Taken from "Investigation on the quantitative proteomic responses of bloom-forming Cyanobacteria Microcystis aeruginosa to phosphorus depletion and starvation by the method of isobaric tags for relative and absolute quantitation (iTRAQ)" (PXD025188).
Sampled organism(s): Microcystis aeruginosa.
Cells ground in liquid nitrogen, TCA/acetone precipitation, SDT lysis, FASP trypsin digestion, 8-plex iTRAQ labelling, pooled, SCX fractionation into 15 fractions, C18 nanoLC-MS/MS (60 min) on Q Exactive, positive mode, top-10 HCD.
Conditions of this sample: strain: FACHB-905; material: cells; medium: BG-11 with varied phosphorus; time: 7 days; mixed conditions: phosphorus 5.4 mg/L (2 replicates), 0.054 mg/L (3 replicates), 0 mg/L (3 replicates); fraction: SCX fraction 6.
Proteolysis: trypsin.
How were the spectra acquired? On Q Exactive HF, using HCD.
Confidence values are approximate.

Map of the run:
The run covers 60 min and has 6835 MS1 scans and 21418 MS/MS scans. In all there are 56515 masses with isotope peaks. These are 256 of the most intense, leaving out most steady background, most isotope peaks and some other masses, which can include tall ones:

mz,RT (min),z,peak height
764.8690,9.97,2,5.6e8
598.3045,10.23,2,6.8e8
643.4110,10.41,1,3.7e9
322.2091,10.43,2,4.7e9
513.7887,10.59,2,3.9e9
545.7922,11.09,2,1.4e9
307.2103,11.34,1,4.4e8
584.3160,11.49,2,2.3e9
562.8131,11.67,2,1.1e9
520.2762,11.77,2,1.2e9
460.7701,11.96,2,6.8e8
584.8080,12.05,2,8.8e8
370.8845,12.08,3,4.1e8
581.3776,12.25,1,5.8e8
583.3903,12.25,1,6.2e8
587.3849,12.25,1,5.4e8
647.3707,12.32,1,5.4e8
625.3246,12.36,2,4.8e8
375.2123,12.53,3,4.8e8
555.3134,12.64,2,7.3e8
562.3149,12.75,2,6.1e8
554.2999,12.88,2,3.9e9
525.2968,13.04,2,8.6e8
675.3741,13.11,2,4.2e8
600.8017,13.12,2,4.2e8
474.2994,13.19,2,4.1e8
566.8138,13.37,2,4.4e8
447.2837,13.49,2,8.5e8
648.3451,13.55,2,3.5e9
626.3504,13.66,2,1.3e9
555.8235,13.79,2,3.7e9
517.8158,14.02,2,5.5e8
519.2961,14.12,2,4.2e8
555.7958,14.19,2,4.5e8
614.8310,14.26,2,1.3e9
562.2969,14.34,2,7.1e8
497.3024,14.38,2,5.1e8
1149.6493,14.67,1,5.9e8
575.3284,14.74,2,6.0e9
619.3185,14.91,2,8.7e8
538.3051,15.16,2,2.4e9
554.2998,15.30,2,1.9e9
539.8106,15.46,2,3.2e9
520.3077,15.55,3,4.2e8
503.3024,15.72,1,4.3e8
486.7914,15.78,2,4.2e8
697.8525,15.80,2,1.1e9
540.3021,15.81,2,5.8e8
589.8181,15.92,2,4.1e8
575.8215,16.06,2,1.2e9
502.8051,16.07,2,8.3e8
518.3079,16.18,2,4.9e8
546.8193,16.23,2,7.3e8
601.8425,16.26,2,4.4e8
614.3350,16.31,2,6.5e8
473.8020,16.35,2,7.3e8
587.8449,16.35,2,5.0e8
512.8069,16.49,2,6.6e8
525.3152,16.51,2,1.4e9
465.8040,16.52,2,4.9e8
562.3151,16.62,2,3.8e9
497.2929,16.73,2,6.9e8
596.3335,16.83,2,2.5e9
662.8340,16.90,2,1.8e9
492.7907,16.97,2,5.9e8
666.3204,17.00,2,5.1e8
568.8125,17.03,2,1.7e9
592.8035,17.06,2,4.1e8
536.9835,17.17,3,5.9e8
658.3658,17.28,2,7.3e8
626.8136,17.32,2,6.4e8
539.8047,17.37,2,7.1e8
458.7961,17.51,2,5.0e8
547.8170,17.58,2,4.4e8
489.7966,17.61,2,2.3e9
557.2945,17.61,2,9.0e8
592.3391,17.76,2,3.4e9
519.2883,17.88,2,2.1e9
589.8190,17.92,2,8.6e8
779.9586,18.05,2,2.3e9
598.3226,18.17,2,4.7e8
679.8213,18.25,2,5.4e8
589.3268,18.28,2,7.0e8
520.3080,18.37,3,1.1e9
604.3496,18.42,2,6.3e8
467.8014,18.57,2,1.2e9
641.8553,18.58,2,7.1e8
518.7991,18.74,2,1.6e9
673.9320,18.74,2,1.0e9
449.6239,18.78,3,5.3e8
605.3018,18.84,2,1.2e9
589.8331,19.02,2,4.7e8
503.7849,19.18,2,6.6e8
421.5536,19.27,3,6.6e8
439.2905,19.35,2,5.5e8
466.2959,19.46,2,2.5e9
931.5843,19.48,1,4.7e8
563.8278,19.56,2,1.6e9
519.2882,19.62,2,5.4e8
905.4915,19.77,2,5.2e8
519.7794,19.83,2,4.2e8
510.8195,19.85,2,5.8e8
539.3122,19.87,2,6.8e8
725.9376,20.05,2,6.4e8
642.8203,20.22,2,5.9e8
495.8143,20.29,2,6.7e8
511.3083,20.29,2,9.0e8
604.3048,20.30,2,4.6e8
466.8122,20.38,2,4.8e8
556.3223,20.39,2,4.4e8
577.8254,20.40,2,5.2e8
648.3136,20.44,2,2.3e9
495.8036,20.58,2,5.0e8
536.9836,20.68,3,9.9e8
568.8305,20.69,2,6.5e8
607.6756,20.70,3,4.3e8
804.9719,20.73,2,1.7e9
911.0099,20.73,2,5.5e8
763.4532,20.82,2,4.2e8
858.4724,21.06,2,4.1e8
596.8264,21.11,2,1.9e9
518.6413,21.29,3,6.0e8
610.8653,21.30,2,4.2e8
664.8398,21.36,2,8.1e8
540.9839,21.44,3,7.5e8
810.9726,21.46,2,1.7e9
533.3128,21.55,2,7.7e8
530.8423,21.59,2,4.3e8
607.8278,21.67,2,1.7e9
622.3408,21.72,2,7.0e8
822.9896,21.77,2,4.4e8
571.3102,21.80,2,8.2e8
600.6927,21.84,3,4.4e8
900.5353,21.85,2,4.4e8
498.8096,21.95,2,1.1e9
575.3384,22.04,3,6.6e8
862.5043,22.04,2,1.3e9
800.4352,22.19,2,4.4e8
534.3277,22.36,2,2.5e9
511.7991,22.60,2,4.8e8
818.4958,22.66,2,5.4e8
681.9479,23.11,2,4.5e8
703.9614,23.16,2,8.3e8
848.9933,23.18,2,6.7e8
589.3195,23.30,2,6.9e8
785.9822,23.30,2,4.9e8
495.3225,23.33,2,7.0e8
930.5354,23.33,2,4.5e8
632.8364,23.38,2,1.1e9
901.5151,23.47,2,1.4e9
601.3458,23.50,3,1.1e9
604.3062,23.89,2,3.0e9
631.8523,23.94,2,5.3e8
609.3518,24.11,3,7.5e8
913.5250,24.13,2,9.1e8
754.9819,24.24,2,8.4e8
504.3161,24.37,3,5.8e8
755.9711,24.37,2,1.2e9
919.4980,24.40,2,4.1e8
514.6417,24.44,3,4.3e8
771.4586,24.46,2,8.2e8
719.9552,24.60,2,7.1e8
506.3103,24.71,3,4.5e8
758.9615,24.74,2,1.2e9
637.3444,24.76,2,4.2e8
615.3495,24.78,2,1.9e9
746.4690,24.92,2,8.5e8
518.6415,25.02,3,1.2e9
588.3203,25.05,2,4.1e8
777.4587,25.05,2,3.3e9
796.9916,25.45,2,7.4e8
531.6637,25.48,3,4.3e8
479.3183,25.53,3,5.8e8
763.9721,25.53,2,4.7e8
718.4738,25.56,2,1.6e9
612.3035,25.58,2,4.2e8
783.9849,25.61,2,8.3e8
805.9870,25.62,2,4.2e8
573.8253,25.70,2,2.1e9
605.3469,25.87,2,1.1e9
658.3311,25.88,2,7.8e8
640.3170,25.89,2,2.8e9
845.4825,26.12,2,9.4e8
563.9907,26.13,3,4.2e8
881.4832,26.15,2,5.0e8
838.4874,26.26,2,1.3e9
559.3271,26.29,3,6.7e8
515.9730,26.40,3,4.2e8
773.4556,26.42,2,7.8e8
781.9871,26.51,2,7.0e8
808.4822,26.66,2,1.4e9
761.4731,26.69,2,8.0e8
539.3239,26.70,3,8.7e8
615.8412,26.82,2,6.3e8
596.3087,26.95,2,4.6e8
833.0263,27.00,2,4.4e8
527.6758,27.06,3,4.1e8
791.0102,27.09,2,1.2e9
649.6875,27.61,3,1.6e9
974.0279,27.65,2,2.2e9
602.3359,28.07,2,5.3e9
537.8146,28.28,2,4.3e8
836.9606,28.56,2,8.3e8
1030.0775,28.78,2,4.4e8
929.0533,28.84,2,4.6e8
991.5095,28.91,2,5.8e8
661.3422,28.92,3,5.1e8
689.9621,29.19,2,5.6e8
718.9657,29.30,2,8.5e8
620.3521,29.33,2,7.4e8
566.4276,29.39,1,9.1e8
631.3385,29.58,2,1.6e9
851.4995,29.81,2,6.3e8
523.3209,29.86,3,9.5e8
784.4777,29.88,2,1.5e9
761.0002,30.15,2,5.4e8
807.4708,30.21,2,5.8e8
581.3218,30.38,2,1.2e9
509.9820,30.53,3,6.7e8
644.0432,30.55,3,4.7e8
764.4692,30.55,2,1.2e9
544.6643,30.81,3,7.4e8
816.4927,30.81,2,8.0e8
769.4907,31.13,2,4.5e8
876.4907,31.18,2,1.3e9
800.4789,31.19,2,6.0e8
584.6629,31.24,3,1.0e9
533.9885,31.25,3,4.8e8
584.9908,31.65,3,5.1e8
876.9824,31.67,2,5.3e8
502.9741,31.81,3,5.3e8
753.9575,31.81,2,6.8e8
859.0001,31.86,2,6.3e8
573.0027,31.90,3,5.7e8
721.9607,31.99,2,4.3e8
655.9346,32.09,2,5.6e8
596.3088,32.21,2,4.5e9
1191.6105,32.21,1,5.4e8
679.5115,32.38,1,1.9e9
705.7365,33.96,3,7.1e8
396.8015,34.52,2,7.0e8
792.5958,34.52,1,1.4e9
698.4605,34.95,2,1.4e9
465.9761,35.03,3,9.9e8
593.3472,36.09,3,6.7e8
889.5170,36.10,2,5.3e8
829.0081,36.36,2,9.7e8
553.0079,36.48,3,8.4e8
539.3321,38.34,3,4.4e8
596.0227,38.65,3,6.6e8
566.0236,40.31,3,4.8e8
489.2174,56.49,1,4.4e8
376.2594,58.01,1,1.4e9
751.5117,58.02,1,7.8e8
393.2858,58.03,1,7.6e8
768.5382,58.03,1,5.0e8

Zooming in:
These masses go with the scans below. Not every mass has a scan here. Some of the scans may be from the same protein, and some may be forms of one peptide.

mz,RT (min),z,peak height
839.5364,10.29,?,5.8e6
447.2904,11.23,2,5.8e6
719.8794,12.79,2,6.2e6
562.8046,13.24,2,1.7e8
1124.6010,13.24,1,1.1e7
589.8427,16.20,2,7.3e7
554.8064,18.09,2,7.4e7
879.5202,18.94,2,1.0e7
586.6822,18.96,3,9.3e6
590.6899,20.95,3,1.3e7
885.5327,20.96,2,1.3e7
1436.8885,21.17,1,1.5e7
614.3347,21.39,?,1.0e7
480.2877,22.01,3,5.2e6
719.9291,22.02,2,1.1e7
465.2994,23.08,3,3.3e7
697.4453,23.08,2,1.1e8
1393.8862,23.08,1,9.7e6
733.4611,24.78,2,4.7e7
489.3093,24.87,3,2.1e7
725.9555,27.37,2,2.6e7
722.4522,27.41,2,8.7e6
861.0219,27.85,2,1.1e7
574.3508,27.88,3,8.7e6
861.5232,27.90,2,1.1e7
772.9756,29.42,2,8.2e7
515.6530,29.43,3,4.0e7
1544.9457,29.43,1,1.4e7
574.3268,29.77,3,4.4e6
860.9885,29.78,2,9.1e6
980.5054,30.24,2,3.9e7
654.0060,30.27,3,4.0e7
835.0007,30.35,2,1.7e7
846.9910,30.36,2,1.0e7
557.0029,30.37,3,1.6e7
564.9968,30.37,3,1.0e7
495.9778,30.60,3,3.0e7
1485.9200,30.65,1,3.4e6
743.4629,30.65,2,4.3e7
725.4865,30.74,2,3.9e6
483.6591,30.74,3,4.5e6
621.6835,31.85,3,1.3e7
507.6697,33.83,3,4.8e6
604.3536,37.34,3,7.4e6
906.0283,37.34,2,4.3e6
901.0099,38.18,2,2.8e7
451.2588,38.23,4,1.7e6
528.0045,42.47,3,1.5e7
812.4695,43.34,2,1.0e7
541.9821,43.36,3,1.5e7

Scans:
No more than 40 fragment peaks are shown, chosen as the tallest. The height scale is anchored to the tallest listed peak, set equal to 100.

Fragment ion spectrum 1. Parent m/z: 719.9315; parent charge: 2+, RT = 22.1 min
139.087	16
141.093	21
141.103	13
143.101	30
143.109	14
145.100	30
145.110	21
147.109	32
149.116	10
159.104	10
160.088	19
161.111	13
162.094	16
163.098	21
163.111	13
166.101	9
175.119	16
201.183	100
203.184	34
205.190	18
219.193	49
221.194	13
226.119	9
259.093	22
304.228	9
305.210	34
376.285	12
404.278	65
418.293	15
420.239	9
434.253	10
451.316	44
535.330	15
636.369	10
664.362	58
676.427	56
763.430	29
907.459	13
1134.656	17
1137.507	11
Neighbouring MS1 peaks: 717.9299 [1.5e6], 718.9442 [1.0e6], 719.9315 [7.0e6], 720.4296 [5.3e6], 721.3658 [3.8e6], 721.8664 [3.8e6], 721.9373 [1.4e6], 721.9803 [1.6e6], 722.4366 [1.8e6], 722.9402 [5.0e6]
Rank 1: [+304.2054]-VMEVPQK[+304.2054]
Match confidence: firm
Runners-up: none close
Protein: GDP-mannose 4,6-dehydratase (gmd, B0JKM4)
Labelled peaks:
* 305.210 = intact tag
* 376.285 = a1
* 404.278 = b1
* 451.316 = y1
* 636.369 = a3
* 664.362 = b3
* 676.427 = y3
* 763.430 = b4

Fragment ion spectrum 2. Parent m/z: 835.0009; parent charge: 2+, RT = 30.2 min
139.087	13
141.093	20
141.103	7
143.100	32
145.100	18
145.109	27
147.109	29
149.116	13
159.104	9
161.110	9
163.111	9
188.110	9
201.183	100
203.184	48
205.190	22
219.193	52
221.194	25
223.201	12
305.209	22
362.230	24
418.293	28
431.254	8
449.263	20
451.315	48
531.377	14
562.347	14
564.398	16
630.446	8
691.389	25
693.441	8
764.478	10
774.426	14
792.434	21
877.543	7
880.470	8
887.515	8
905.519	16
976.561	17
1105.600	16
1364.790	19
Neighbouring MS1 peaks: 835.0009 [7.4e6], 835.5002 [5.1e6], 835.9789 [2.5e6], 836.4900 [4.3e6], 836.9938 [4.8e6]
Rank 1: [+304.2054]-GSLETIAELK[+304.2054]
Match confidence: firm
Runners-up: none close
Protein: Aconitate hydratase B (MAE_61240, B0JK92)
Labelled peaks:
* 305.209 = intact tag
* 362.230 = b1
* 431.254 = b2-H2O
* 449.263 = b2
* 451.315 = y1
* 562.347 = b3
* 564.398 = y2
* 691.389 = b4
* 693.441 = y3
* 764.478 = y4
* 774.426 = b5-H2O
* 792.434 = b5
* 887.515 = b6-H2O
* 905.519 = b6
* 976.561 = b7
* 1105.600 = b8

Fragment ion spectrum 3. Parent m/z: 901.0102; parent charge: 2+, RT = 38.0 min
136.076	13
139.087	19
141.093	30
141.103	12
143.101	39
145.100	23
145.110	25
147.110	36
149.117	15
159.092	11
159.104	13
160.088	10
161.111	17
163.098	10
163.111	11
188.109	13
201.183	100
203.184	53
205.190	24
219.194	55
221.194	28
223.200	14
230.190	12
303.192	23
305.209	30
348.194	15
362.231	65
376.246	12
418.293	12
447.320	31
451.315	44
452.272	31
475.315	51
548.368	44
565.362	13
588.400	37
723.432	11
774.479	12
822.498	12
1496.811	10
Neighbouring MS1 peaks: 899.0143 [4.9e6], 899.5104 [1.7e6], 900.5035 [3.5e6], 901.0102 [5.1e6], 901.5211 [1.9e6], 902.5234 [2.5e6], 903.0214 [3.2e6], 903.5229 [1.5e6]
Rank 1: [+304.2054]-GILWFDESPK[+304.2054] selected as M+1
Match confidence: firm
Runners-up: none close
Protein: Cobalamin synthesis protein cobW homolog (MAE_31460, B0JLE4)
Labelled peaks:
* 159.092 = W immonium
* 305.209 = intact tag
* 362.231 = b1
* 447.320 = a2
* 451.315 = y1
* 475.315 = b2
* 548.368 = y2
* 588.400 = b3
* 774.479 = b4

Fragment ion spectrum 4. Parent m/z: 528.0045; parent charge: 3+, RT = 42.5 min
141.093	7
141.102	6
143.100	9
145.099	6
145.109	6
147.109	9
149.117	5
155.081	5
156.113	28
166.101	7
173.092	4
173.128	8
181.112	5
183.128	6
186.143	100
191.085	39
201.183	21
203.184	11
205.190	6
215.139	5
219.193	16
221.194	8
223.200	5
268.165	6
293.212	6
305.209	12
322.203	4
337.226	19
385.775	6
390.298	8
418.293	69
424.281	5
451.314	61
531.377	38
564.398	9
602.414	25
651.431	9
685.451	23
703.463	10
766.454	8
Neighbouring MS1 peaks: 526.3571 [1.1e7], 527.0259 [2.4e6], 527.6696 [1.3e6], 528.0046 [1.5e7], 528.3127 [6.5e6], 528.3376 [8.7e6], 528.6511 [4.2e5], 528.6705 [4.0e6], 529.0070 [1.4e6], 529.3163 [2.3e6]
Rank 1: [+304.2054]-LIATLDSIK[+304.2054]
Match confidence: firm
Runners-up: none close
Protein: Mce/MlaD domain-containing protein (MAE_35560, B0JNE8)
Labelled peaks:
* 155.081 = int(AT-H2O)
* 173.092 = int(AT)
* 215.139 = int(TL)
* 305.209 = intact tag
* 390.298 = a1
* 418.293 = b1
* 451.314 = y1
* 531.377 = b2
* 564.398 = y2
* 602.414 = b3
* 651.431 = y3
* 685.451 = b4-H2O
* 703.463 = b4
* 766.454 = y4

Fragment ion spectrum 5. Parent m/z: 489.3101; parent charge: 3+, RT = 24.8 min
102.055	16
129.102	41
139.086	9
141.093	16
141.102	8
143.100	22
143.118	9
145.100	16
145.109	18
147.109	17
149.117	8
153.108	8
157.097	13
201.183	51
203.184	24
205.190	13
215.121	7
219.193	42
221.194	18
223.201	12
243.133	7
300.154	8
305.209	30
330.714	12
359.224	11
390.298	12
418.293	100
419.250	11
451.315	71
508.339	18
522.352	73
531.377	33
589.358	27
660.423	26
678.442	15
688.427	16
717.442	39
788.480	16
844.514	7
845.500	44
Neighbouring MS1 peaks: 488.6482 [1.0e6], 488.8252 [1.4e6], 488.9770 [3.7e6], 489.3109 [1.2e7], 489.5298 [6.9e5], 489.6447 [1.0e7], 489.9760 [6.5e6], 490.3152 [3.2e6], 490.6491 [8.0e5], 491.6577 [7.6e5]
Rank 1: [+304.2054]-ILEGAGVAK[+304.2054]
Match confidence: firm
Runners-up: none close
Protein: Aconitate hydratase B (MAE_61240, B0JK92)
Labelled peaks:
* 102.055 = E immonium
* 129.102 = int(GV-CO)
* 157.097 = int(GV)
* 243.133 = int(LE)
* 300.154 = int(LEG)
* 305.209 = intact tag
* 390.298 = a1
* 418.293 = b1
* 451.315 = y1
* 522.352 = y2
* 531.377 = b2
* 660.423 = b3
* 678.442 = y4
* 717.442 = b4
* 788.480 = b5
* 845.500 = b6

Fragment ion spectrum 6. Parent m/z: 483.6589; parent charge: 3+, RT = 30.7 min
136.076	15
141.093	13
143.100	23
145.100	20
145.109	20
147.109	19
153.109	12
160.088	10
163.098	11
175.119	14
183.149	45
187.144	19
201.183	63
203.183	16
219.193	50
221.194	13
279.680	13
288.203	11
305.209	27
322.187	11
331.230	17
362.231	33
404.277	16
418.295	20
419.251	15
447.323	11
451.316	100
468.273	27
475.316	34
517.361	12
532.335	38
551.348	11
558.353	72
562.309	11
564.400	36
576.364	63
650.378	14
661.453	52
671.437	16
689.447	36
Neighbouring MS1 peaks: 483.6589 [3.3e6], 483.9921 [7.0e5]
Rank 1: [+304.2054]-GLTLVPLK[+304.2054]
Match confidence: firm
Runners-up: none close
Protein: SsrA-binding protein (smpB, B0JTG1)
Labelled peaks:
* 305.209 = intact tag
* 331.230 = y3^2
* 362.231 = b1
* 447.323 = a2
* 451.316 = y1
* 475.316 = b2
* 558.353 = b3-H2O
* 564.400 = y2
* 576.364 = b3
* 661.453 = y3
* 671.437 = b4-H2O
* 689.447 = b4

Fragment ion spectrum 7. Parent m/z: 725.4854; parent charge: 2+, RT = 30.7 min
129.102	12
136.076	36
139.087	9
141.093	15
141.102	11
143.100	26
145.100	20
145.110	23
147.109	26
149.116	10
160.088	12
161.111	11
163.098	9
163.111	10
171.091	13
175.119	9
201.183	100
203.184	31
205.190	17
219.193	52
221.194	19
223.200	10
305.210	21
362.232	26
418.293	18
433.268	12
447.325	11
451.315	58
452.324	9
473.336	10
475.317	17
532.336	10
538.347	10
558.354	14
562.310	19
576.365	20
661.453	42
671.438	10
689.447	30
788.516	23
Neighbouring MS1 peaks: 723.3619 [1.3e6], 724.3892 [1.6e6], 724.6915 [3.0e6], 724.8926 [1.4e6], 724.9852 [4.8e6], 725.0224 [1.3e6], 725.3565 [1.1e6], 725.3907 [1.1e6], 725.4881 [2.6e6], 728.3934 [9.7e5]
Rank 1: [+304.2054]-GLTLVPLK[+304.2054] selected as M+1
Match confidence: firm
Runners-up: none close
Protein: SsrA-binding protein (smpB, B0JTG1)
Labelled peaks:
* 305.210 = intact tag
* 362.232 = b1
* 447.325 = a2
* 451.315 = y1
* 475.317 = b2
* 558.354 = b3-H2O
* 576.365 = b3
* 661.453 = y3
* 671.438 = b4-H2O
* 689.447 = b4
* 788.516 = b5

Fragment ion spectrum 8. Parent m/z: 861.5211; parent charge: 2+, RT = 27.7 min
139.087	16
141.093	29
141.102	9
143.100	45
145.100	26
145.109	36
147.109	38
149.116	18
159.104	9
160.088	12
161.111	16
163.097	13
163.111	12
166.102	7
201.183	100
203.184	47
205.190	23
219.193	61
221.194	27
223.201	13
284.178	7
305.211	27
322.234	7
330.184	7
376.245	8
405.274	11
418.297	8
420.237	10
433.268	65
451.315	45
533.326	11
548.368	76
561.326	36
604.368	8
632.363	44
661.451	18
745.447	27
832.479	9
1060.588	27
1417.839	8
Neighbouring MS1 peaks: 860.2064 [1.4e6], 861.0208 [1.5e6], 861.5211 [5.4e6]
Rank 1: [+304.2054]-QQAISLDLPK[+304.2054] selected as M+1
Match confidence: firm
Runners-up: none close
Protein: Biopolymer transport ExbD protein homolog (MAE_08550, B0JQL8)
Labelled peaks:
* 305.211 = intact tag
* 405.274 = a1
* 433.268 = b1
* 451.315 = y1
* 533.326 = a2
* 548.368 = y2
* 561.326 = b2
* 604.368 = a3
* 632.363 = b3
* 661.451 = y3
* 745.447 = b4
* 832.479 = b5
* 1060.588 = b7

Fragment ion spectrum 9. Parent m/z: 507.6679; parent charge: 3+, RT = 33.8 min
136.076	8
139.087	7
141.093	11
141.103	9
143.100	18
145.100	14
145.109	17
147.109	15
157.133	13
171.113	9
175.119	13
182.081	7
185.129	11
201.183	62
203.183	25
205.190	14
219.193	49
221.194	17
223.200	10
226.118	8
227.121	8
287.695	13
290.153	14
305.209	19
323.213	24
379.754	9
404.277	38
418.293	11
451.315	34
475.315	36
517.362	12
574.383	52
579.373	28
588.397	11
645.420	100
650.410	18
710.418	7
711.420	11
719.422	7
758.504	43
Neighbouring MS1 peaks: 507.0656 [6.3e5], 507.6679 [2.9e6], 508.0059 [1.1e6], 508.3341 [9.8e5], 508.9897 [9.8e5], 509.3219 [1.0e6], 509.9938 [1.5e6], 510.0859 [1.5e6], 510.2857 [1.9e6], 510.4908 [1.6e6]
Rank 1: [+304.2054]-VAVAILAAGK[+304.2054]
Match confidence: firm
Runners-up: none close
Protein: Bifunctional protein GlmU (glmU, B0JJ82)
Labelled peaks:
* 157.133 = int(AI-CO)
* 171.113 = int(AV)
* 185.129 = int(AI)
* 305.209 = intact tag
* 404.277 = b1
* 451.315 = y1
* 475.315 = b2
* 574.383 = b3
* 579.373 = y3
* 645.420 = b4
* 650.410 = y4
* 758.504 = b5

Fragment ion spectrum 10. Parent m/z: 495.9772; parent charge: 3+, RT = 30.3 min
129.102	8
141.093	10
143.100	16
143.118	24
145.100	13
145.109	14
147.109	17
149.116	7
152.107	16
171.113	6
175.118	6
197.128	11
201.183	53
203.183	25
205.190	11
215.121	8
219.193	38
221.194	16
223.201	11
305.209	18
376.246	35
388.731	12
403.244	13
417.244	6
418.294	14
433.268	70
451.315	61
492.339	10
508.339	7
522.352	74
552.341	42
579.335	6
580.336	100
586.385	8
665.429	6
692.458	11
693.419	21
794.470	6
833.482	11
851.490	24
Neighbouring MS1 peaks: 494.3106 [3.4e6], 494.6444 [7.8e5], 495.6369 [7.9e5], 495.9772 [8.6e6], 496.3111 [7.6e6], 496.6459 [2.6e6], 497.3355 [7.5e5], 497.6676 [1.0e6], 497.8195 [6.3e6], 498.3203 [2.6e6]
Rank 1: [+304.2054]-AGFLTGIAK[+304.2054]
Match confidence: firm
Runners-up: none close
Protein: Aconitate hydratase B (MAE_61240, B0JK92)
Labelled peaks:
* 143.118 = int(GI-CO)
* 171.113 = int(GI)
* 305.209 = intact tag
* 376.246 = b1
* 433.268 = b2
* 451.315 = y1
* 522.352 = y2
* 552.341 = a3
* 580.336 = b3
* 665.429 = a4
* 692.458 = y4
* 693.419 = b4
* 794.470 = b5
* 833.482 = b6-H2O
* 851.490 = b6

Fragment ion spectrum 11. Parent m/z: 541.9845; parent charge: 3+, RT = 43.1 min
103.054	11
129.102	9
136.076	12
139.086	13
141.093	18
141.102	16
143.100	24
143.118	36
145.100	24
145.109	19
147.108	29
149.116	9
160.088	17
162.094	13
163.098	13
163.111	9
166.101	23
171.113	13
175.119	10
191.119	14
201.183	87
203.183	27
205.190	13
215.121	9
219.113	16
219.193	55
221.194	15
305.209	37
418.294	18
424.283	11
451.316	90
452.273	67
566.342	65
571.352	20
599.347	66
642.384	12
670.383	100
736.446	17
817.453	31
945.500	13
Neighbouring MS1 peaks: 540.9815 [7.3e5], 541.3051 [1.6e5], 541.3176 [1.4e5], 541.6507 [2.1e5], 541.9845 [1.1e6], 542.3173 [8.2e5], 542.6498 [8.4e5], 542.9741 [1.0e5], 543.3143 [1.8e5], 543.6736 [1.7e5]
Rank 1: [+304.2054]-FFAFAGIDK[+304.2054]
Match confidence: firm
Runners-up: none close
Protein: 3-hydroxyacyl-[acyl-carrier-protein] dehydratase FabZ (fabZ, B0JIT3)
Labelled peaks:
* 143.118 = int(GI-CO)
* 171.113 = int(GI)
* 191.119 = int(FA-CO)
* 219.113 = int(FA)
* 305.209 = intact tag
* 424.283 = a1
* 451.316 = y1
* 566.342 = y2
* 571.352 = a2
* 599.347 = b2
* 642.384 = a3
* 670.383 = b3
* 736.446 = y4
* 817.453 = b4
* 945.500 = b6

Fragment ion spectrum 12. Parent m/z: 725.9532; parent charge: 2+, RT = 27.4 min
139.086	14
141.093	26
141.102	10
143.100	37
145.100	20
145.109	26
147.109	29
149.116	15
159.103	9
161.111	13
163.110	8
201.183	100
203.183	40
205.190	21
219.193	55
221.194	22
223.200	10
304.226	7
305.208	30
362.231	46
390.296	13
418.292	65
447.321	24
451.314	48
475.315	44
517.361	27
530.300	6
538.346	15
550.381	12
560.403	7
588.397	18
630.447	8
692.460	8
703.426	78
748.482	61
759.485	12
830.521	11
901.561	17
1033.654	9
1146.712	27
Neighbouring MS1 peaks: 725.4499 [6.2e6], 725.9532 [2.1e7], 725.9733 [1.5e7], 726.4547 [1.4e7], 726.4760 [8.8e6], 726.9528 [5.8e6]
Rank 1: [+304.2054]-GLIDPLSK[+304.2054]
Match confidence: firm
Runners-up: none close
Protein: Heat shock protein 40 (dnaJ, B0JXG3)
Labelled peaks:
* 305.208 = intact tag
* 362.231 = b1
* 447.321 = a2
* 451.314 = y1
* 475.315 = b2
* 538.346 = y2
* 560.403 = a3
* 588.397 = b3
* 703.426 = b4
* 748.482 = y4

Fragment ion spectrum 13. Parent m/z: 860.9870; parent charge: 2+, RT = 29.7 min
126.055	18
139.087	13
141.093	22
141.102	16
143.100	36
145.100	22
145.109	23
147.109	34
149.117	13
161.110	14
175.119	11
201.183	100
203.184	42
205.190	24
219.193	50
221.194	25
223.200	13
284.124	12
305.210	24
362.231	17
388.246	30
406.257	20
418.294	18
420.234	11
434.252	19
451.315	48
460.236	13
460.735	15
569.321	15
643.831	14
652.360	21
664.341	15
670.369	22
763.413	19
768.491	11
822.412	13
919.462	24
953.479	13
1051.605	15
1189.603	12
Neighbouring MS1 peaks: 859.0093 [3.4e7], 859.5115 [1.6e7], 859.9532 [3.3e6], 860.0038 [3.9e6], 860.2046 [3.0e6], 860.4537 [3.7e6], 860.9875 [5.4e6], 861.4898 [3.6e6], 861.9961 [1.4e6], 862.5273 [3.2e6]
Rank 1: [+304.2054]-TYTPADFGLK[+304.2054]
Match confidence: firm
Runners-up: none close
Protein: NAD-dependent epimerase/dehydratase (MAE_31300, B0JL13)
Labelled peaks:
* 305.210 = intact tag
* 406.257 = b1
* 451.315 = y1
* 569.321 = b2
* 652.360 = b3-H2O
* 670.369 = b3
* 768.491 = y4
* 953.479 = b6
* 1051.605 = y7

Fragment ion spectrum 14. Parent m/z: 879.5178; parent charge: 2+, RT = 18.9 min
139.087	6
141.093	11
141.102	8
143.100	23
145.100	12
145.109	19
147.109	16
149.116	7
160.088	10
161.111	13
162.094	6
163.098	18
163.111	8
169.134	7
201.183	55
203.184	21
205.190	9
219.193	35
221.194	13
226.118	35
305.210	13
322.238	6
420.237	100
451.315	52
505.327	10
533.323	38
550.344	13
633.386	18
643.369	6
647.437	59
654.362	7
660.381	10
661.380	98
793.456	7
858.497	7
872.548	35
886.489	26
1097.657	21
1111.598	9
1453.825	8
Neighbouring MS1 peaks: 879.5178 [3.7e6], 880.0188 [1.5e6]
Rank 1: [+304.2054]-DLQPQPQPVK[+304.2054]
Match confidence: firm
Runners-up: none close
Protein: DUF3155 domain-containing protein (MAE_14400, B0JU74)
Labelled peaks:
* 226.118 = int(QP)
* 305.210 = intact tag
* 420.237 = b1
* 451.315 = y1
* 505.327 = a2
* 533.323 = b2
* 633.386 = a3
* 643.369 = b3-H2O
* 647.437 = y3
* 661.380 = b3
* 858.497 = a5
* 872.548 = y5
* 886.489 = b5
* 1097.657 = y7
* 1111.598 = b7

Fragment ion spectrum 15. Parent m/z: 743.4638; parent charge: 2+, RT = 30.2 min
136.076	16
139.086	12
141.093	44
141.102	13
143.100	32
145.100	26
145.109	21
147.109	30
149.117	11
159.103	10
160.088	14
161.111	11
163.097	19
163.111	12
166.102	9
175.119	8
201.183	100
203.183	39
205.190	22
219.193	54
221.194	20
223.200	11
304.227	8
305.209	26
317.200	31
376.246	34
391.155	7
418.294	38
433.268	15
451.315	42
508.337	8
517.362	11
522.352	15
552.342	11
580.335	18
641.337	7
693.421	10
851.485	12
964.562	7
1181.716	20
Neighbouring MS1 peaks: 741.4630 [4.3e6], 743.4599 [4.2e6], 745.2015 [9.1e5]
The same neutral mass as scan 10, in a different charge state and at about the same time. Shared peaks include scan 10's b1, b2, b3, b4, b6, y1 and y2.
Rank 1: [+304.2054]-AGFLTGIAK[+304.2054]
Match confidence: firm
Runners-up: none close
Protein: Aconitate hydratase B (MAE_61240, B0JK92)
Labelled peaks:
* 305.209 = intact tag
* 376.246 = b1
* 433.268 = b2
* 451.315 = y1
* 522.352 = y2
* 552.342 = a3
* 580.335 = b3
* 693.421 = b4
* 851.485 = b6
* 964.562 = b7

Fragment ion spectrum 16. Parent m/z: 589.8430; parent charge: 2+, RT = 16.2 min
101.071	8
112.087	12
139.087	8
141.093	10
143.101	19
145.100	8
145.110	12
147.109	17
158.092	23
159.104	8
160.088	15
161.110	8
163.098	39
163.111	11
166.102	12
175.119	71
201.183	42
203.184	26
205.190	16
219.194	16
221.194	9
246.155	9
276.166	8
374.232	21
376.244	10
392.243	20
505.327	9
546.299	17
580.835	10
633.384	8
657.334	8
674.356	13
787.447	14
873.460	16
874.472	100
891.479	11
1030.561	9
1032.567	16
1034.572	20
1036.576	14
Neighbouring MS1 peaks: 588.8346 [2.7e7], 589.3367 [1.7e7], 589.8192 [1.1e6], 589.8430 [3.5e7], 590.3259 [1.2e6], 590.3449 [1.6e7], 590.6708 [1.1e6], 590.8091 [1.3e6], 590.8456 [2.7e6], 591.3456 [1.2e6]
Rank 1: [+304.2054]-SLQGSGGLR
Match confidence: firm
Runners-up: none close
Protein: Mce/MlaD domain-containing protein (MAE_35560, B0JNE8)
Labelled peaks:
* 101.071 = Q immonium
* 112.087 = R-NH3 immonium
* 158.092 = y1-NH3
* 175.119 = y1
* 392.243 = b1
* 505.327 = b2
* 546.299 = y6
* 580.835 = precursor-H2O^2
* 633.384 = b3
* 657.334 = y7-NH3
* 674.356 = y7
* 787.447 = y8
* 873.460 = b7-H2O
* 891.479 = b7

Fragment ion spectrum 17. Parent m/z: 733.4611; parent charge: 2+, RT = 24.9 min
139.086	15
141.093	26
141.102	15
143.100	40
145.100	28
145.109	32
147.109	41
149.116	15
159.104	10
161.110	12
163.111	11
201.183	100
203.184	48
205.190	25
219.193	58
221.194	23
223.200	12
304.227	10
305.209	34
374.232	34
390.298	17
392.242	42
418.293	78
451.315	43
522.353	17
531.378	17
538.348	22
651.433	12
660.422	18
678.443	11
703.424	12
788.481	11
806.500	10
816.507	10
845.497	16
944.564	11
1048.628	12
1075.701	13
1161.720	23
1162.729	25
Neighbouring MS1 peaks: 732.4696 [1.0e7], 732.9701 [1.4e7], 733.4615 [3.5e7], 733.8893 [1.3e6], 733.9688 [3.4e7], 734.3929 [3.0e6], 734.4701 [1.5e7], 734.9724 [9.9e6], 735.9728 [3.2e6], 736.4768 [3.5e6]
The same neutral mass as scan 5, at another charge and at about the same time. Recurring here: that scan's b1, b2, b3, b5, b6, y1, y2 and y4.
Rank 1: [+304.2054]-ILEGAGVAK[+304.2054]
Match confidence: firm
Runners-up: none close
Protein: Aconitate hydratase B (MAE_61240, B0JK92)
Labelled peaks:
* 305.209 = intact tag
* 390.298 = a1
* 418.293 = b1
* 451.315 = y1
* 522.353 = y2
* 531.378 = b2
* 660.422 = b3
* 678.443 = y4
* 788.481 = b5
* 806.500 = y6
* 845.497 = b6
* 944.564 = b7
* 1048.628 = y8

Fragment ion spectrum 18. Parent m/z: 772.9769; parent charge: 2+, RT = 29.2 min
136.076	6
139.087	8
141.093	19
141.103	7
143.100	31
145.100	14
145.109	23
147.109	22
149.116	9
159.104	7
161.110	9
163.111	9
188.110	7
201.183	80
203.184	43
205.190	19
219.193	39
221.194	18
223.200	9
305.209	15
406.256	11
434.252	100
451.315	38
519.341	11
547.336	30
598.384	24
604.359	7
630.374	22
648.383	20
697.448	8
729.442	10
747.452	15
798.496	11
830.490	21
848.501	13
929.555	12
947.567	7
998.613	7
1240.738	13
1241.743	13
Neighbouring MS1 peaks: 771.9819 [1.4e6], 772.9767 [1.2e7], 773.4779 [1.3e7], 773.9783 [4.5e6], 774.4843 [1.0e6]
Rank 1: [+304.2054]-EITVTVFK[+304.2054]
Match confidence: firm
Runners-up: none close
Protein: Aconitate hydratase B (MAE_61240, B0JK92)
Labelled peaks:
* 305.209 = intact tag
* 406.256 = a1
* 434.252 = b1
* 451.315 = y1
* 519.341 = a2
* 547.336 = b2
* 598.384 = y2
* 630.374 = b3-H2O
* 648.383 = b3
* 697.448 = y3
* 729.442 = b4-H2O
* 747.452 = b4
* 798.496 = y4
* 830.490 = b5-H2O
* 848.501 = b5
* 929.555 = b6-H2O
* 947.567 = b6
* 998.613 = y6

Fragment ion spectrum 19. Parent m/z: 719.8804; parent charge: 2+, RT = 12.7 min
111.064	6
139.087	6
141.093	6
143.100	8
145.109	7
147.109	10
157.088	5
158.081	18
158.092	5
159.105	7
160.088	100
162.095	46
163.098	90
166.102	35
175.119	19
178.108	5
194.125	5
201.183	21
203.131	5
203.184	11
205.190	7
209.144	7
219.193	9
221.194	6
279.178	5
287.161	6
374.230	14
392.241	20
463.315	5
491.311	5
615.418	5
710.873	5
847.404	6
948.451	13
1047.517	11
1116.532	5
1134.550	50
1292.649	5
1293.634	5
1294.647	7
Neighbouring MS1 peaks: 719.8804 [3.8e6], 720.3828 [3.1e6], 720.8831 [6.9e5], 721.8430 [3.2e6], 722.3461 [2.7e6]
Rank 1: [+304.2054]-SVTNTANNASR
Match confidence: good
Runners-up: none close
Protein: Mce/MlaD domain-containing protein (MAE_05890, B0JPA0)
Labelled peaks:
* 158.092 = y1-NH3
* 175.119 = y1
* 392.241 = b1
* 463.315 = a2
* 491.311 = b2
* 710.873 = precursor-H2O^2
* 847.404 = y8
* 948.451 = y9
* 1047.517 = y10

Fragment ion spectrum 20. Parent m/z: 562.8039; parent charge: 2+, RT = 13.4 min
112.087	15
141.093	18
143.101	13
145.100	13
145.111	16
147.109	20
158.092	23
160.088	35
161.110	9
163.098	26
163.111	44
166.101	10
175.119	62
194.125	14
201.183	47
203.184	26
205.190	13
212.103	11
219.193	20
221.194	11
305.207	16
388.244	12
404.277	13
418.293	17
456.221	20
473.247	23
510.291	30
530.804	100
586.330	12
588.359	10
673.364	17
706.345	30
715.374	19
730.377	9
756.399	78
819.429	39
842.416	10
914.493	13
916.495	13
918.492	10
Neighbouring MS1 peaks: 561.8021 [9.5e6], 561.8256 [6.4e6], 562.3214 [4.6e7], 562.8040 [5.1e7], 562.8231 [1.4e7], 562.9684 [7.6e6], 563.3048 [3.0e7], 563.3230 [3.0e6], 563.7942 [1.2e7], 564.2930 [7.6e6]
Rank 1: [+304.2054]-M[+15.9949]SLPNSR
Match confidence: good
Runners-up: none close
Protein: ATP-dependent Clp protease proteolytic subunit (clpP, B0JSW5)
Labelled peaks:
* 112.087 = R-NH3 immonium
* 158.092 = y1-NH3
* 175.119 = y1
* 456.221 = y4-NH3
* 473.247 = y4
* 530.804 = precursor-CH4SO^2
* 586.330 = y5
* 673.364 = y6

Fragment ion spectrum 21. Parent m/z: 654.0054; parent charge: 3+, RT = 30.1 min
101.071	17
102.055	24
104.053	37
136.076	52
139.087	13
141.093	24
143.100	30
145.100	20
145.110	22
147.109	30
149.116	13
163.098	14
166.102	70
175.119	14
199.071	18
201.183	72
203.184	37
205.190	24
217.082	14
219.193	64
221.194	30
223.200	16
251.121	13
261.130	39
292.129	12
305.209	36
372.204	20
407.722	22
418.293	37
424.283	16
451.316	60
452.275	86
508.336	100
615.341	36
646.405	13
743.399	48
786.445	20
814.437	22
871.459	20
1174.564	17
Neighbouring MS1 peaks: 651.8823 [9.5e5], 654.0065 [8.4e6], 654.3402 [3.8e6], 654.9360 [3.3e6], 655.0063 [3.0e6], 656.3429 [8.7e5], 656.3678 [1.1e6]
Rank 1: [+304.2054]-FYQAGSSEMFGK[+304.2054]
Match confidence: firm
Runners-up: none close
Protein: GDP-mannose 4,6-dehydratase (gmd, B0JKM4)
Labelled peaks:
* 101.071 = Q immonium
* 102.055 = E immonium
* 104.053 = M immonium
* 136.076 = Y immonium
* 199.071 = int(SE-H2O)
* 217.082 = int(SE)
* 292.129 = int(YQ)
* 305.209 = intact tag
* 424.283 = a1
* 451.316 = y1
* 452.275 = b1
* 508.336 = y2
* 615.341 = b2
* 743.399 = b3
* 786.445 = y4
* 814.437 = b4
* 871.459 = b5
* 1174.564 = b8

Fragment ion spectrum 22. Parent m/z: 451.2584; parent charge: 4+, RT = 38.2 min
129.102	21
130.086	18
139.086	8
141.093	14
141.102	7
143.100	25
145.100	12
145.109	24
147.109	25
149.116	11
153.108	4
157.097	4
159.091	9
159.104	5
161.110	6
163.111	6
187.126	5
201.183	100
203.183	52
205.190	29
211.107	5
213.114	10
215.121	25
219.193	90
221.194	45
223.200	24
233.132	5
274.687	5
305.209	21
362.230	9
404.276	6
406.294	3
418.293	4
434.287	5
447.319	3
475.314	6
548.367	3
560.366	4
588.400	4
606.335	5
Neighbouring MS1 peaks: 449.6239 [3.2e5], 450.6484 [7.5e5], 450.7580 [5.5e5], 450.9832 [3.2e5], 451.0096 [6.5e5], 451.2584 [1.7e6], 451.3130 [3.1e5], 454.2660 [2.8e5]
Rank 1: unidentified

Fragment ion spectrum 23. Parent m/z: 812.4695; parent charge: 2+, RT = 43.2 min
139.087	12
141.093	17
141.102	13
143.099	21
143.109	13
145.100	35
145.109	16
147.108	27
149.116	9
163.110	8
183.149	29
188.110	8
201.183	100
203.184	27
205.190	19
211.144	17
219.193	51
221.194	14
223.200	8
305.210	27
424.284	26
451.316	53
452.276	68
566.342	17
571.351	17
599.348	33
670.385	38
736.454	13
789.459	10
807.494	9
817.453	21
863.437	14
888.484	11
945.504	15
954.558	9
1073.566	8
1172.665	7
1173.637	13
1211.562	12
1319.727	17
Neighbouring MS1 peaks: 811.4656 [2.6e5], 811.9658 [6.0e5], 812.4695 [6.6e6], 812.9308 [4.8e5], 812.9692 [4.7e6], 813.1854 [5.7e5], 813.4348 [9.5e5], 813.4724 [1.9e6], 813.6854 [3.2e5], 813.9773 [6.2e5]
The same neutral mass as scan 11, in a different charge state and at about the same time. Shared peaks include that scan's b2, b3, b4, b6, y1, y2 and y4.
Rank 1: [+304.2054]-FFAFAGIDK[+304.2054]
Match confidence: firm
Runners-up: none close
Protein: 3-hydroxyacyl-[acyl-carrier-protein] dehydratase FabZ (fabZ, B0JIT3)
Labelled peaks:
* 305.210 = intact tag
* 424.284 = a1
* 451.316 = y1
* 452.276 = b1
* 566.342 = y2
* 571.351 = a2
* 599.348 = b2
* 670.385 = b3
* 736.454 = y4
* 789.459 = a4
* 807.494 = y5
* 817.453 = b4
* 888.484 = b5
* 945.504 = b6
* 954.558 = y6
* 1172.665 = y8
* 1173.637 = b8

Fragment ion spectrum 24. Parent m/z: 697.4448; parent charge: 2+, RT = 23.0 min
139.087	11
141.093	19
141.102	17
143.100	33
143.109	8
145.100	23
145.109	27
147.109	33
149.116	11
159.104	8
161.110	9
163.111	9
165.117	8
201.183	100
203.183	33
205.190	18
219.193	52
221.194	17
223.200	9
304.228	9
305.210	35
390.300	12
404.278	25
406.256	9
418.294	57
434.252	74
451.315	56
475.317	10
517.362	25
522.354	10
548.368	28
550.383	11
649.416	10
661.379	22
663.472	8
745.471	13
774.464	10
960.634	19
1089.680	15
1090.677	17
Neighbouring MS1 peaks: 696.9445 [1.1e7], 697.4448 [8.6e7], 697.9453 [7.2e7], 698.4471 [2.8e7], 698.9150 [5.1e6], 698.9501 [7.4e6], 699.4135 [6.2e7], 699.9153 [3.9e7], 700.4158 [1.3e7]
Rank 1: [+304.2054]-IVIDTPK[+304.2054]
Match confidence: firm
Runners-up: none close
Protein: Heat shock protein 40 (dnaJ, B0JXG3)
Labelled peaks:
* 305.210 = intact tag
* 390.300 = a1
* 418.294 = b1
* 451.315 = y1
* 517.362 = b2
* 548.368 = y2
* 649.416 = y3
* 745.471 = b4

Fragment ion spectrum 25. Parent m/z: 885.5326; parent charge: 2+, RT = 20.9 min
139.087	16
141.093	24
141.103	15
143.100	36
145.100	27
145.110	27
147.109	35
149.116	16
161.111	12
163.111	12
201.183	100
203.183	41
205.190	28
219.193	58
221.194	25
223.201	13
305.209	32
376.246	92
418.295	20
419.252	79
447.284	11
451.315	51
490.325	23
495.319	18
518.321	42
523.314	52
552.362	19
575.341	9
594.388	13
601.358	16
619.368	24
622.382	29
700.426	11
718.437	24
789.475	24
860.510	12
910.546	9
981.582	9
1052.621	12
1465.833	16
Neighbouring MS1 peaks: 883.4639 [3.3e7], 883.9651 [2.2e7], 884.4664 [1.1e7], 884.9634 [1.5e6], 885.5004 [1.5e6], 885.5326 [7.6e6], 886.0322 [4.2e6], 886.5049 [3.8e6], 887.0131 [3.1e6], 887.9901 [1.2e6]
Rank 1: [+304.2054]-NVTVAAGSTITK[+304.2054]
Match confidence: firm
Runners-up: none close
Protein: Bifunctional protein GlmU (glmU, B0JJ82)
Labelled peaks:
* 305.209 = intact tag
* 419.252 = b1
* 451.315 = y1
* 490.325 = a2
* 518.321 = b2
* 552.362 = y2
* 601.358 = b3-H2O
* 619.368 = b3
* 700.426 = b4-H2O
* 718.437 = b4
* 789.475 = b5
* 860.510 = b6
* 910.546 = y6
* 981.582 = y7
* 1052.621 = y8

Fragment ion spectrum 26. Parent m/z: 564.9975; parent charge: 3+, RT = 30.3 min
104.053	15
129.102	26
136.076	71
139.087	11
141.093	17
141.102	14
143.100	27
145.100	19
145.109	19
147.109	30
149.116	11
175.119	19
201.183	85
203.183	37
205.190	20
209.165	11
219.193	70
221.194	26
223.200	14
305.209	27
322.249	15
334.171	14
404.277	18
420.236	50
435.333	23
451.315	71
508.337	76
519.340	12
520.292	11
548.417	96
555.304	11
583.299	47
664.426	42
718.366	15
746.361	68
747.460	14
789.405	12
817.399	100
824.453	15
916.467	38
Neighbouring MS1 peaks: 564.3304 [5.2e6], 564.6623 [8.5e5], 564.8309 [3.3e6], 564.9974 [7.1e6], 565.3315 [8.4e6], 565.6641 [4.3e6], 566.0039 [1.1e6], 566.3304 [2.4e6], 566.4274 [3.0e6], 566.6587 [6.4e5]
Rank 1: [+304.2054]-DYYAVLGVGK[+304.2054]
Match confidence: firm
Runners-up: none close
Protein: Heat shock protein 40 (dnaJ, B0JXG3)
Labelled peaks:
* 136.076 = Y immonium
* 305.209 = intact tag
* 420.236 = b1
* 451.315 = y1
* 508.337 = y2
* 555.304 = a2
* 583.299 = b2
* 664.426 = y4
* 718.366 = a3
* 746.361 = b3
* 789.405 = a4
* 817.399 = b4
* 916.467 = b5

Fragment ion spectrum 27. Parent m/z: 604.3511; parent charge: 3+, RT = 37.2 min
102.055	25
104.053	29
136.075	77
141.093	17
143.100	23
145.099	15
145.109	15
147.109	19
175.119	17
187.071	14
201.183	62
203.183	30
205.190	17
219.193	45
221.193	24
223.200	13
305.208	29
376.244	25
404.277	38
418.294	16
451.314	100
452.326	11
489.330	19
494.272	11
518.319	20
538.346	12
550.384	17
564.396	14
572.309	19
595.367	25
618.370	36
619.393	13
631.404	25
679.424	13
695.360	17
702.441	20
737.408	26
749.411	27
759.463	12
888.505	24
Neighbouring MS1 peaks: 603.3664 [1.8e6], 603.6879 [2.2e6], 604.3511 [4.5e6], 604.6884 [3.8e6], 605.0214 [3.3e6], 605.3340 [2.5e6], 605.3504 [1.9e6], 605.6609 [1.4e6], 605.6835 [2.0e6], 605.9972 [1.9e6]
Rank 1: [+304.2054]-VNLAGEMIDIK[+304.2054]
Match confidence: good
Runners-up: none close
Protein: Heat shock protein 40 (dnaJ, B0JXG3)
Labelled peaks:
* 102.055 = E immonium
* 104.053 = M immonium
* 305.208 = intact tag
* 404.277 = b1
* 451.314 = y1
* 518.319 = b2
* 564.396 = y2
* 631.404 = b3
* 679.424 = y3
* 702.441 = b4
* 759.463 = b5
* 888.505 = b6

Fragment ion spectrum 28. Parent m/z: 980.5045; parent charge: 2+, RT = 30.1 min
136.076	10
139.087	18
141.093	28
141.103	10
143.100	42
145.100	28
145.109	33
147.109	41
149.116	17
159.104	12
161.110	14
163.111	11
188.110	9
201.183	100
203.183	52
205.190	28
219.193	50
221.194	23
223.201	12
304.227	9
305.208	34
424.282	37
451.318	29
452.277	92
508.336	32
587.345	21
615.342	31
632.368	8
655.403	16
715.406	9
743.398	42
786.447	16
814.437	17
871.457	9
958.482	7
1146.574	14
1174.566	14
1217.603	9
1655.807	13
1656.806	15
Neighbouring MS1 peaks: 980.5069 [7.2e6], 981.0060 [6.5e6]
Same neutral mass as scan 21, at another charge and at about the same time. Recurring here: that scan's b2, b3, b4, b5, b8, y1, y2 and y4.
Rank 1: [+304.2054]-FYQAGSSEMFGK[+304.2054]
Match confidence: firm
Runners-up: none close
Protein: GDP-mannose 4,6-dehydratase (gmd, B0JKM4)
Labelled peaks:
* 136.076 = Y immonium
* 305.208 = intact tag
* 424.282 = a1
* 451.318 = y1
* 452.277 = b1
* 508.336 = y2
* 587.345 = a2
* 615.342 = b2
* 655.403 = y3
* 715.406 = a3
* 743.398 = b3
* 786.447 = y4
* 814.437 = b4
* 871.457 = b5
* 958.482 = b6
* 1146.574 = y8
* 1174.566 = b8
* 1217.603 = y9

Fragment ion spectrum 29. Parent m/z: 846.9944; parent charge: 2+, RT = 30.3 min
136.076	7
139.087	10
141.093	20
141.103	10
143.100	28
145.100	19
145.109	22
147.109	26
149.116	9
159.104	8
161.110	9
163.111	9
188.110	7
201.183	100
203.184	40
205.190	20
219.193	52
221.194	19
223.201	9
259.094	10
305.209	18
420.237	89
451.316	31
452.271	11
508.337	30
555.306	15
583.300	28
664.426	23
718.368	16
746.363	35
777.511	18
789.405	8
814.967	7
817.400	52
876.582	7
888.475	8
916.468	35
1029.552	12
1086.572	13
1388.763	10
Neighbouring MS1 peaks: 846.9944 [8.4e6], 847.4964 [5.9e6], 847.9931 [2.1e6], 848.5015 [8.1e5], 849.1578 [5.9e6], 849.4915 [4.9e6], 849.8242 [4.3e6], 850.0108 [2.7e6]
The same neutral mass as scan 26, at another charge and at about the same time. The peaks in common include that scan's b1, b2, b3, b4, b5, y1, y2 and y4.
Rank 1: [+304.2054]-DYYAVLGVGK[+304.2054]
Match confidence: firm
Runners-up: none close
Protein: Heat shock protein 40 (dnaJ, B0JXG3)
Labelled peaks:
* 136.076 = Y immonium
* 305.209 = intact tag
* 420.237 = b1
* 451.316 = y1
* 508.337 = y2
* 555.306 = a2
* 583.300 = b2
* 664.426 = y4
* 718.368 = a3
* 746.363 = b3
* 777.511 = y5
* 789.405 = a4
* 817.400 = b4
* 876.582 = y6
* 888.475 = a5
* 916.468 = b5
* 1029.552 = b6
* 1086.572 = b7

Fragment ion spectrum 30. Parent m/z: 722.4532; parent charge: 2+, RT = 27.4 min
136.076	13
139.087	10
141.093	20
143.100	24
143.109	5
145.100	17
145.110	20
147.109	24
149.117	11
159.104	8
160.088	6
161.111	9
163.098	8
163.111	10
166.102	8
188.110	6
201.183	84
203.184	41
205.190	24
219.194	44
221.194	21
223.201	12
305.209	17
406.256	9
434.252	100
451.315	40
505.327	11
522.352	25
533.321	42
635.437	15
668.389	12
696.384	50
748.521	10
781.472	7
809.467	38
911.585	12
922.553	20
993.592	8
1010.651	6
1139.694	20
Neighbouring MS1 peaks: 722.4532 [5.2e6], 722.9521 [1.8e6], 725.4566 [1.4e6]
Rank 1: [+304.2054]-EVYLLAK[+304.2054]
Match confidence: firm
Runners-up: none close
Protein: Creatininase (MAE_52630, B0JY47)
Labelled peaks:
* 136.076 = Y immonium
* 305.209 = intact tag
* 406.256 = a1
* 434.252 = b1
* 451.315 = y1
* 505.327 = a2
* 522.352 = y2
* 533.321 = b2
* 635.437 = y3
* 668.389 = a3
* 696.384 = b3
* 748.521 = y4
* 781.472 = a4
* 809.467 = b4
* 911.585 = y5
* 922.553 = b5
* 993.592 = b6
* 1010.651 = y6

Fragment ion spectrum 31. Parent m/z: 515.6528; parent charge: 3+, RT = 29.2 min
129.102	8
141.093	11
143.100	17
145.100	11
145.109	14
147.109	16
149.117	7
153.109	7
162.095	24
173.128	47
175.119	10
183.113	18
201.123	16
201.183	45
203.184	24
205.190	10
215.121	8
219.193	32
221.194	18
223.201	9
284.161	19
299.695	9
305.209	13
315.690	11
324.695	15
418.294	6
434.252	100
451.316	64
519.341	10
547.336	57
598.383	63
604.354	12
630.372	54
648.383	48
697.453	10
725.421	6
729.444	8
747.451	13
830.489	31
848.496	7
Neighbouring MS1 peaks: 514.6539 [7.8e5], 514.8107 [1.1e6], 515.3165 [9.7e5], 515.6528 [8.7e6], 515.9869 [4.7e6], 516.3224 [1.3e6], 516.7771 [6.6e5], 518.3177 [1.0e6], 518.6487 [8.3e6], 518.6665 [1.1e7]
Same neutral mass as scan 18, in a different charge state and at about the same time. Recurring here: that scan's b1, b2, b3, b4, b5, y1, y2 and y3.
Rank 1: [+304.2054]-EITVTVFK[+304.2054]
Match confidence: firm
Runners-up: none close
Protein: Aconitate hydratase B (MAE_61240, B0JK92)
Labelled peaks:
* 173.128 = int(TV-CO)
* 183.113 = int(TV-H2O)
* 201.123 = int(TV)
* 299.695 = y2^2
* 305.209 = intact tag
* 434.252 = b1
* 451.316 = y1
* 519.341 = a2
* 547.336 = b2
* 598.383 = y2
* 630.372 = b3-H2O
* 648.383 = b3
* 697.453 = y3
* 729.444 = b4-H2O
* 747.451 = b4
* 830.489 = b5-H2O
* 848.496 = b5

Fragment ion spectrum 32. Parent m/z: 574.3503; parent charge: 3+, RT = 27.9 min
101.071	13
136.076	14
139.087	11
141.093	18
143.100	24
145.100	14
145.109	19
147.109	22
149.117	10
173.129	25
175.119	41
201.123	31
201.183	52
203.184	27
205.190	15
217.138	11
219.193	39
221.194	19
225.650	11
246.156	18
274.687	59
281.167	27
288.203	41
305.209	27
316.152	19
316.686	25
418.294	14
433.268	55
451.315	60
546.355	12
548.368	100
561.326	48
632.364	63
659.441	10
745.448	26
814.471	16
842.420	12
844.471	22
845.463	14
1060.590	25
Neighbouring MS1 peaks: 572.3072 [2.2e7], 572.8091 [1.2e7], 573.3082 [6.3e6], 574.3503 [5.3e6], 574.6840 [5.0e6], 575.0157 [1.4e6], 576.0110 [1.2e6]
Rank 1: [+304.2054]-QQAISLDLPK[+304.2054]
Match confidence: firm
Runners-up: none close
Protein: Biopolymer transport ExbD protein homolog (MAE_08550, B0JQL8)
Labelled peaks:
* 101.071 = Q immonium
* 173.129 = int(IS-CO)
* 201.123 = int(IS)
* 274.687 = y2^2
* 305.209 = intact tag
* 433.268 = b1
* 451.315 = y1
* 548.368 = y2
* 561.326 = b2
* 632.364 = b3
* 745.448 = b4
* 814.471 = b5-H2O
* 1060.590 = b7

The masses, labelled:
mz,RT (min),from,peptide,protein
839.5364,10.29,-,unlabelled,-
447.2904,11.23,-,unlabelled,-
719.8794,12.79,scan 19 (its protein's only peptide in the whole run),[+304.2054]-SVTNTANNASR,Mce/MlaD domain-containing protein (B0JPA0) (rests on one peptide)
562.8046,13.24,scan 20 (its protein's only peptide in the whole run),[+304.2054]-M[+15.9949]SLPNSR,clpP (rests on one peptide)
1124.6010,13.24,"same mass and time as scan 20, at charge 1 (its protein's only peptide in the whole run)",[+304.2054]-M[+15.9949]SLPNSR,clpP (rests on one peptide)
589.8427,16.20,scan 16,[+304.2054]-SLQGSGGLR,Mce/MlaD domain-containing protein (B0JNE8)
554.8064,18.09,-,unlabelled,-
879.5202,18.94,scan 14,[+304.2054]-DLQPQPQPVK[+304.2054],DUF3155 domain-containing protein (B0JU74)
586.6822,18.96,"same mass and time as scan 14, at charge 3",[+304.2054]-DLQPQPQPVK[+304.2054],DUF3155 domain-containing protein (B0JU74)
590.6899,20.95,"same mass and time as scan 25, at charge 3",[+304.2054]-NVTVAAGSTITK[+304.2054],glmU
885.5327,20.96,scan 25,[+304.2054]-NVTVAAGSTITK[+304.2054],glmU
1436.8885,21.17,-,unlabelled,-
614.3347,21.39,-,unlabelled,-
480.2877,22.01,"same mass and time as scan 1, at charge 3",[+304.2054]-VMEVPQK[+304.2054],gmd
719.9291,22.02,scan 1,[+304.2054]-VMEVPQK[+304.2054],gmd
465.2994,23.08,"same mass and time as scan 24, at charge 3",[+304.2054]-IVIDTPK[+304.2054],dnaJ
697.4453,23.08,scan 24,[+304.2054]-IVIDTPK[+304.2054],dnaJ
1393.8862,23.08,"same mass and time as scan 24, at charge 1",[+304.2054]-IVIDTPK[+304.2054],dnaJ
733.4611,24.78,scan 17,[+304.2054]-ILEGAGVAK[+304.2054],Aconitate hydratase B (B0JK92)
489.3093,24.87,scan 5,[+304.2054]-ILEGAGVAK[+304.2054],Aconitate hydratase B (B0JK92)
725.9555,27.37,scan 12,[+304.2054]-GLIDPLSK[+304.2054],dnaJ
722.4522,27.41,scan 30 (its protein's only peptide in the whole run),[+304.2054]-EVYLLAK[+304.2054],Creatininase (B0JY47) (rests on one peptide)
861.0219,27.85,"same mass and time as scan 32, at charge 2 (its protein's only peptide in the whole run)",[+304.2054]-QQAISLDLPK[+304.2054],Biopolymer transport ExbD protein homolog (B0JQL8) (rests on one peptide)
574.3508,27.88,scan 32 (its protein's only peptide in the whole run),[+304.2054]-QQAISLDLPK[+304.2054],Biopolymer transport ExbD protein homolog (B0JQL8) (rests on one peptide)
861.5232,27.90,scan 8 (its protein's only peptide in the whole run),[+304.2054]-QQAISLDLPK[+304.2054] selected as M+1,Biopolymer transport ExbD protein homolog (B0JQL8) (rests on one peptide)
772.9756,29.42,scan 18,[+304.2054]-EITVTVFK[+304.2054],Aconitate hydratase B (B0JK92)
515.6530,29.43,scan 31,[+304.2054]-EITVTVFK[+304.2054],Aconitate hydratase B (B0JK92)
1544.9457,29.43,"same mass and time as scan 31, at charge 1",[+304.2054]-EITVTVFK[+304.2054],Aconitate hydratase B (B0JK92)
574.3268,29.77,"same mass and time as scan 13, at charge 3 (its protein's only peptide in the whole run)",[+304.2054]-TYTPADFGLK[+304.2054],NAD-dependent epimerase/dehydratase (B0JL13) (rests on one peptide)
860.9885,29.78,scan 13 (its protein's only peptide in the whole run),[+304.2054]-TYTPADFGLK[+304.2054],NAD-dependent epimerase/dehydratase (B0JL13) (rests on one peptide)
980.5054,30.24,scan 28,[+304.2054]-FYQAGSSEMFGK[+304.2054],gmd
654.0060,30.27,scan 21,[+304.2054]-FYQAGSSEMFGK[+304.2054],gmd
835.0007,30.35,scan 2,[+304.2054]-GSLETIAELK[+304.2054],Aconitate hydratase B (B0JK92)
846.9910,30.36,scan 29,[+304.2054]-DYYAVLGVGK[+304.2054],dnaJ
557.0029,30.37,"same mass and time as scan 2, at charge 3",[+304.2054]-GSLETIAELK[+304.2054],Aconitate hydratase B (B0JK92)
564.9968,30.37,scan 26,[+304.2054]-DYYAVLGVGK[+304.2054],dnaJ
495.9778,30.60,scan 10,[+304.2054]-AGFLTGIAK[+304.2054],Aconitate hydratase B (B0JK92)
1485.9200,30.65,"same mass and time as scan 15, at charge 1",[+304.2054]-AGFLTGIAK[+304.2054],Aconitate hydratase B (B0JK92)
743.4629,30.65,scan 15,[+304.2054]-AGFLTGIAK[+304.2054],Aconitate hydratase B (B0JK92)
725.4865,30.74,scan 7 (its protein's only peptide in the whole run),[+304.2054]-GLTLVPLK[+304.2054] selected as M+1,smpB (rests on one peptide)
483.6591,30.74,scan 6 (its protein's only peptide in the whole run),[+304.2054]-GLTLVPLK[+304.2054],smpB (rests on one peptide)
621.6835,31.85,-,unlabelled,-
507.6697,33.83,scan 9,[+304.2054]-VAVAILAAGK[+304.2054],glmU
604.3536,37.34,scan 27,[+304.2054]-VNLAGEMIDIK[+304.2054],dnaJ
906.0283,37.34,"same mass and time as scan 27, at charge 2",[+304.2054]-VNLAGEMIDIK[+304.2054],dnaJ
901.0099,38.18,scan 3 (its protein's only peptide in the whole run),[+304.2054]-GILWFDESPK[+304.2054] selected as M+1,Cobalamin synthesis protein cobW homolog (B0JLE4) (rests on one peptide)
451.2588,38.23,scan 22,unlabelled,-
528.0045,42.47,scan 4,[+304.2054]-LIATLDSIK[+304.2054],Mce/MlaD domain-containing protein (B0JNE8)
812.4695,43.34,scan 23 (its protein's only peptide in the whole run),[+304.2054]-FFAFAGIDK[+304.2054],fabZ (rests on one peptide)
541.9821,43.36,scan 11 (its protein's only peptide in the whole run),[+304.2054]-FFAFAGIDK[+304.2054],fabZ (rests on one peptide)

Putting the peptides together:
- Scans 1, 21 and 28: 2 peptides of GDP-mannose 4,6-dehydratase (gmd, B0JKM4). These scans cover residues 132-150 of its 360 residues.
- Scans 2, 5, 10, 15, 17, 18 and 31: 4 peptides of Aconitate hydratase B (MAE_61240, B0JK92). These scans cover residues 65-73, 166-173, 209-218 and 713-721 of its 869 residues.
- Scans 4 and 16: 2 peptides of Mce/MlaD domain-containing protein (MAE_35560, B0JNE8). These scans cover residues 259-267 and 301-309 of its 463 residues.
- Scans 9 and 25: 2 peptides of Bifunctional protein GlmU (glmU, B0JJ82). These scans cover residues 2-11 and 414-425 of its 450 residues.
- Scans 12, 24, 26, 27 and 29: 4 peptides of Heat shock protein 40 (dnaJ, B0JXG3). These scans cover residues 8-17, 180-190, 207-214 and 299-305 of its 335 residues.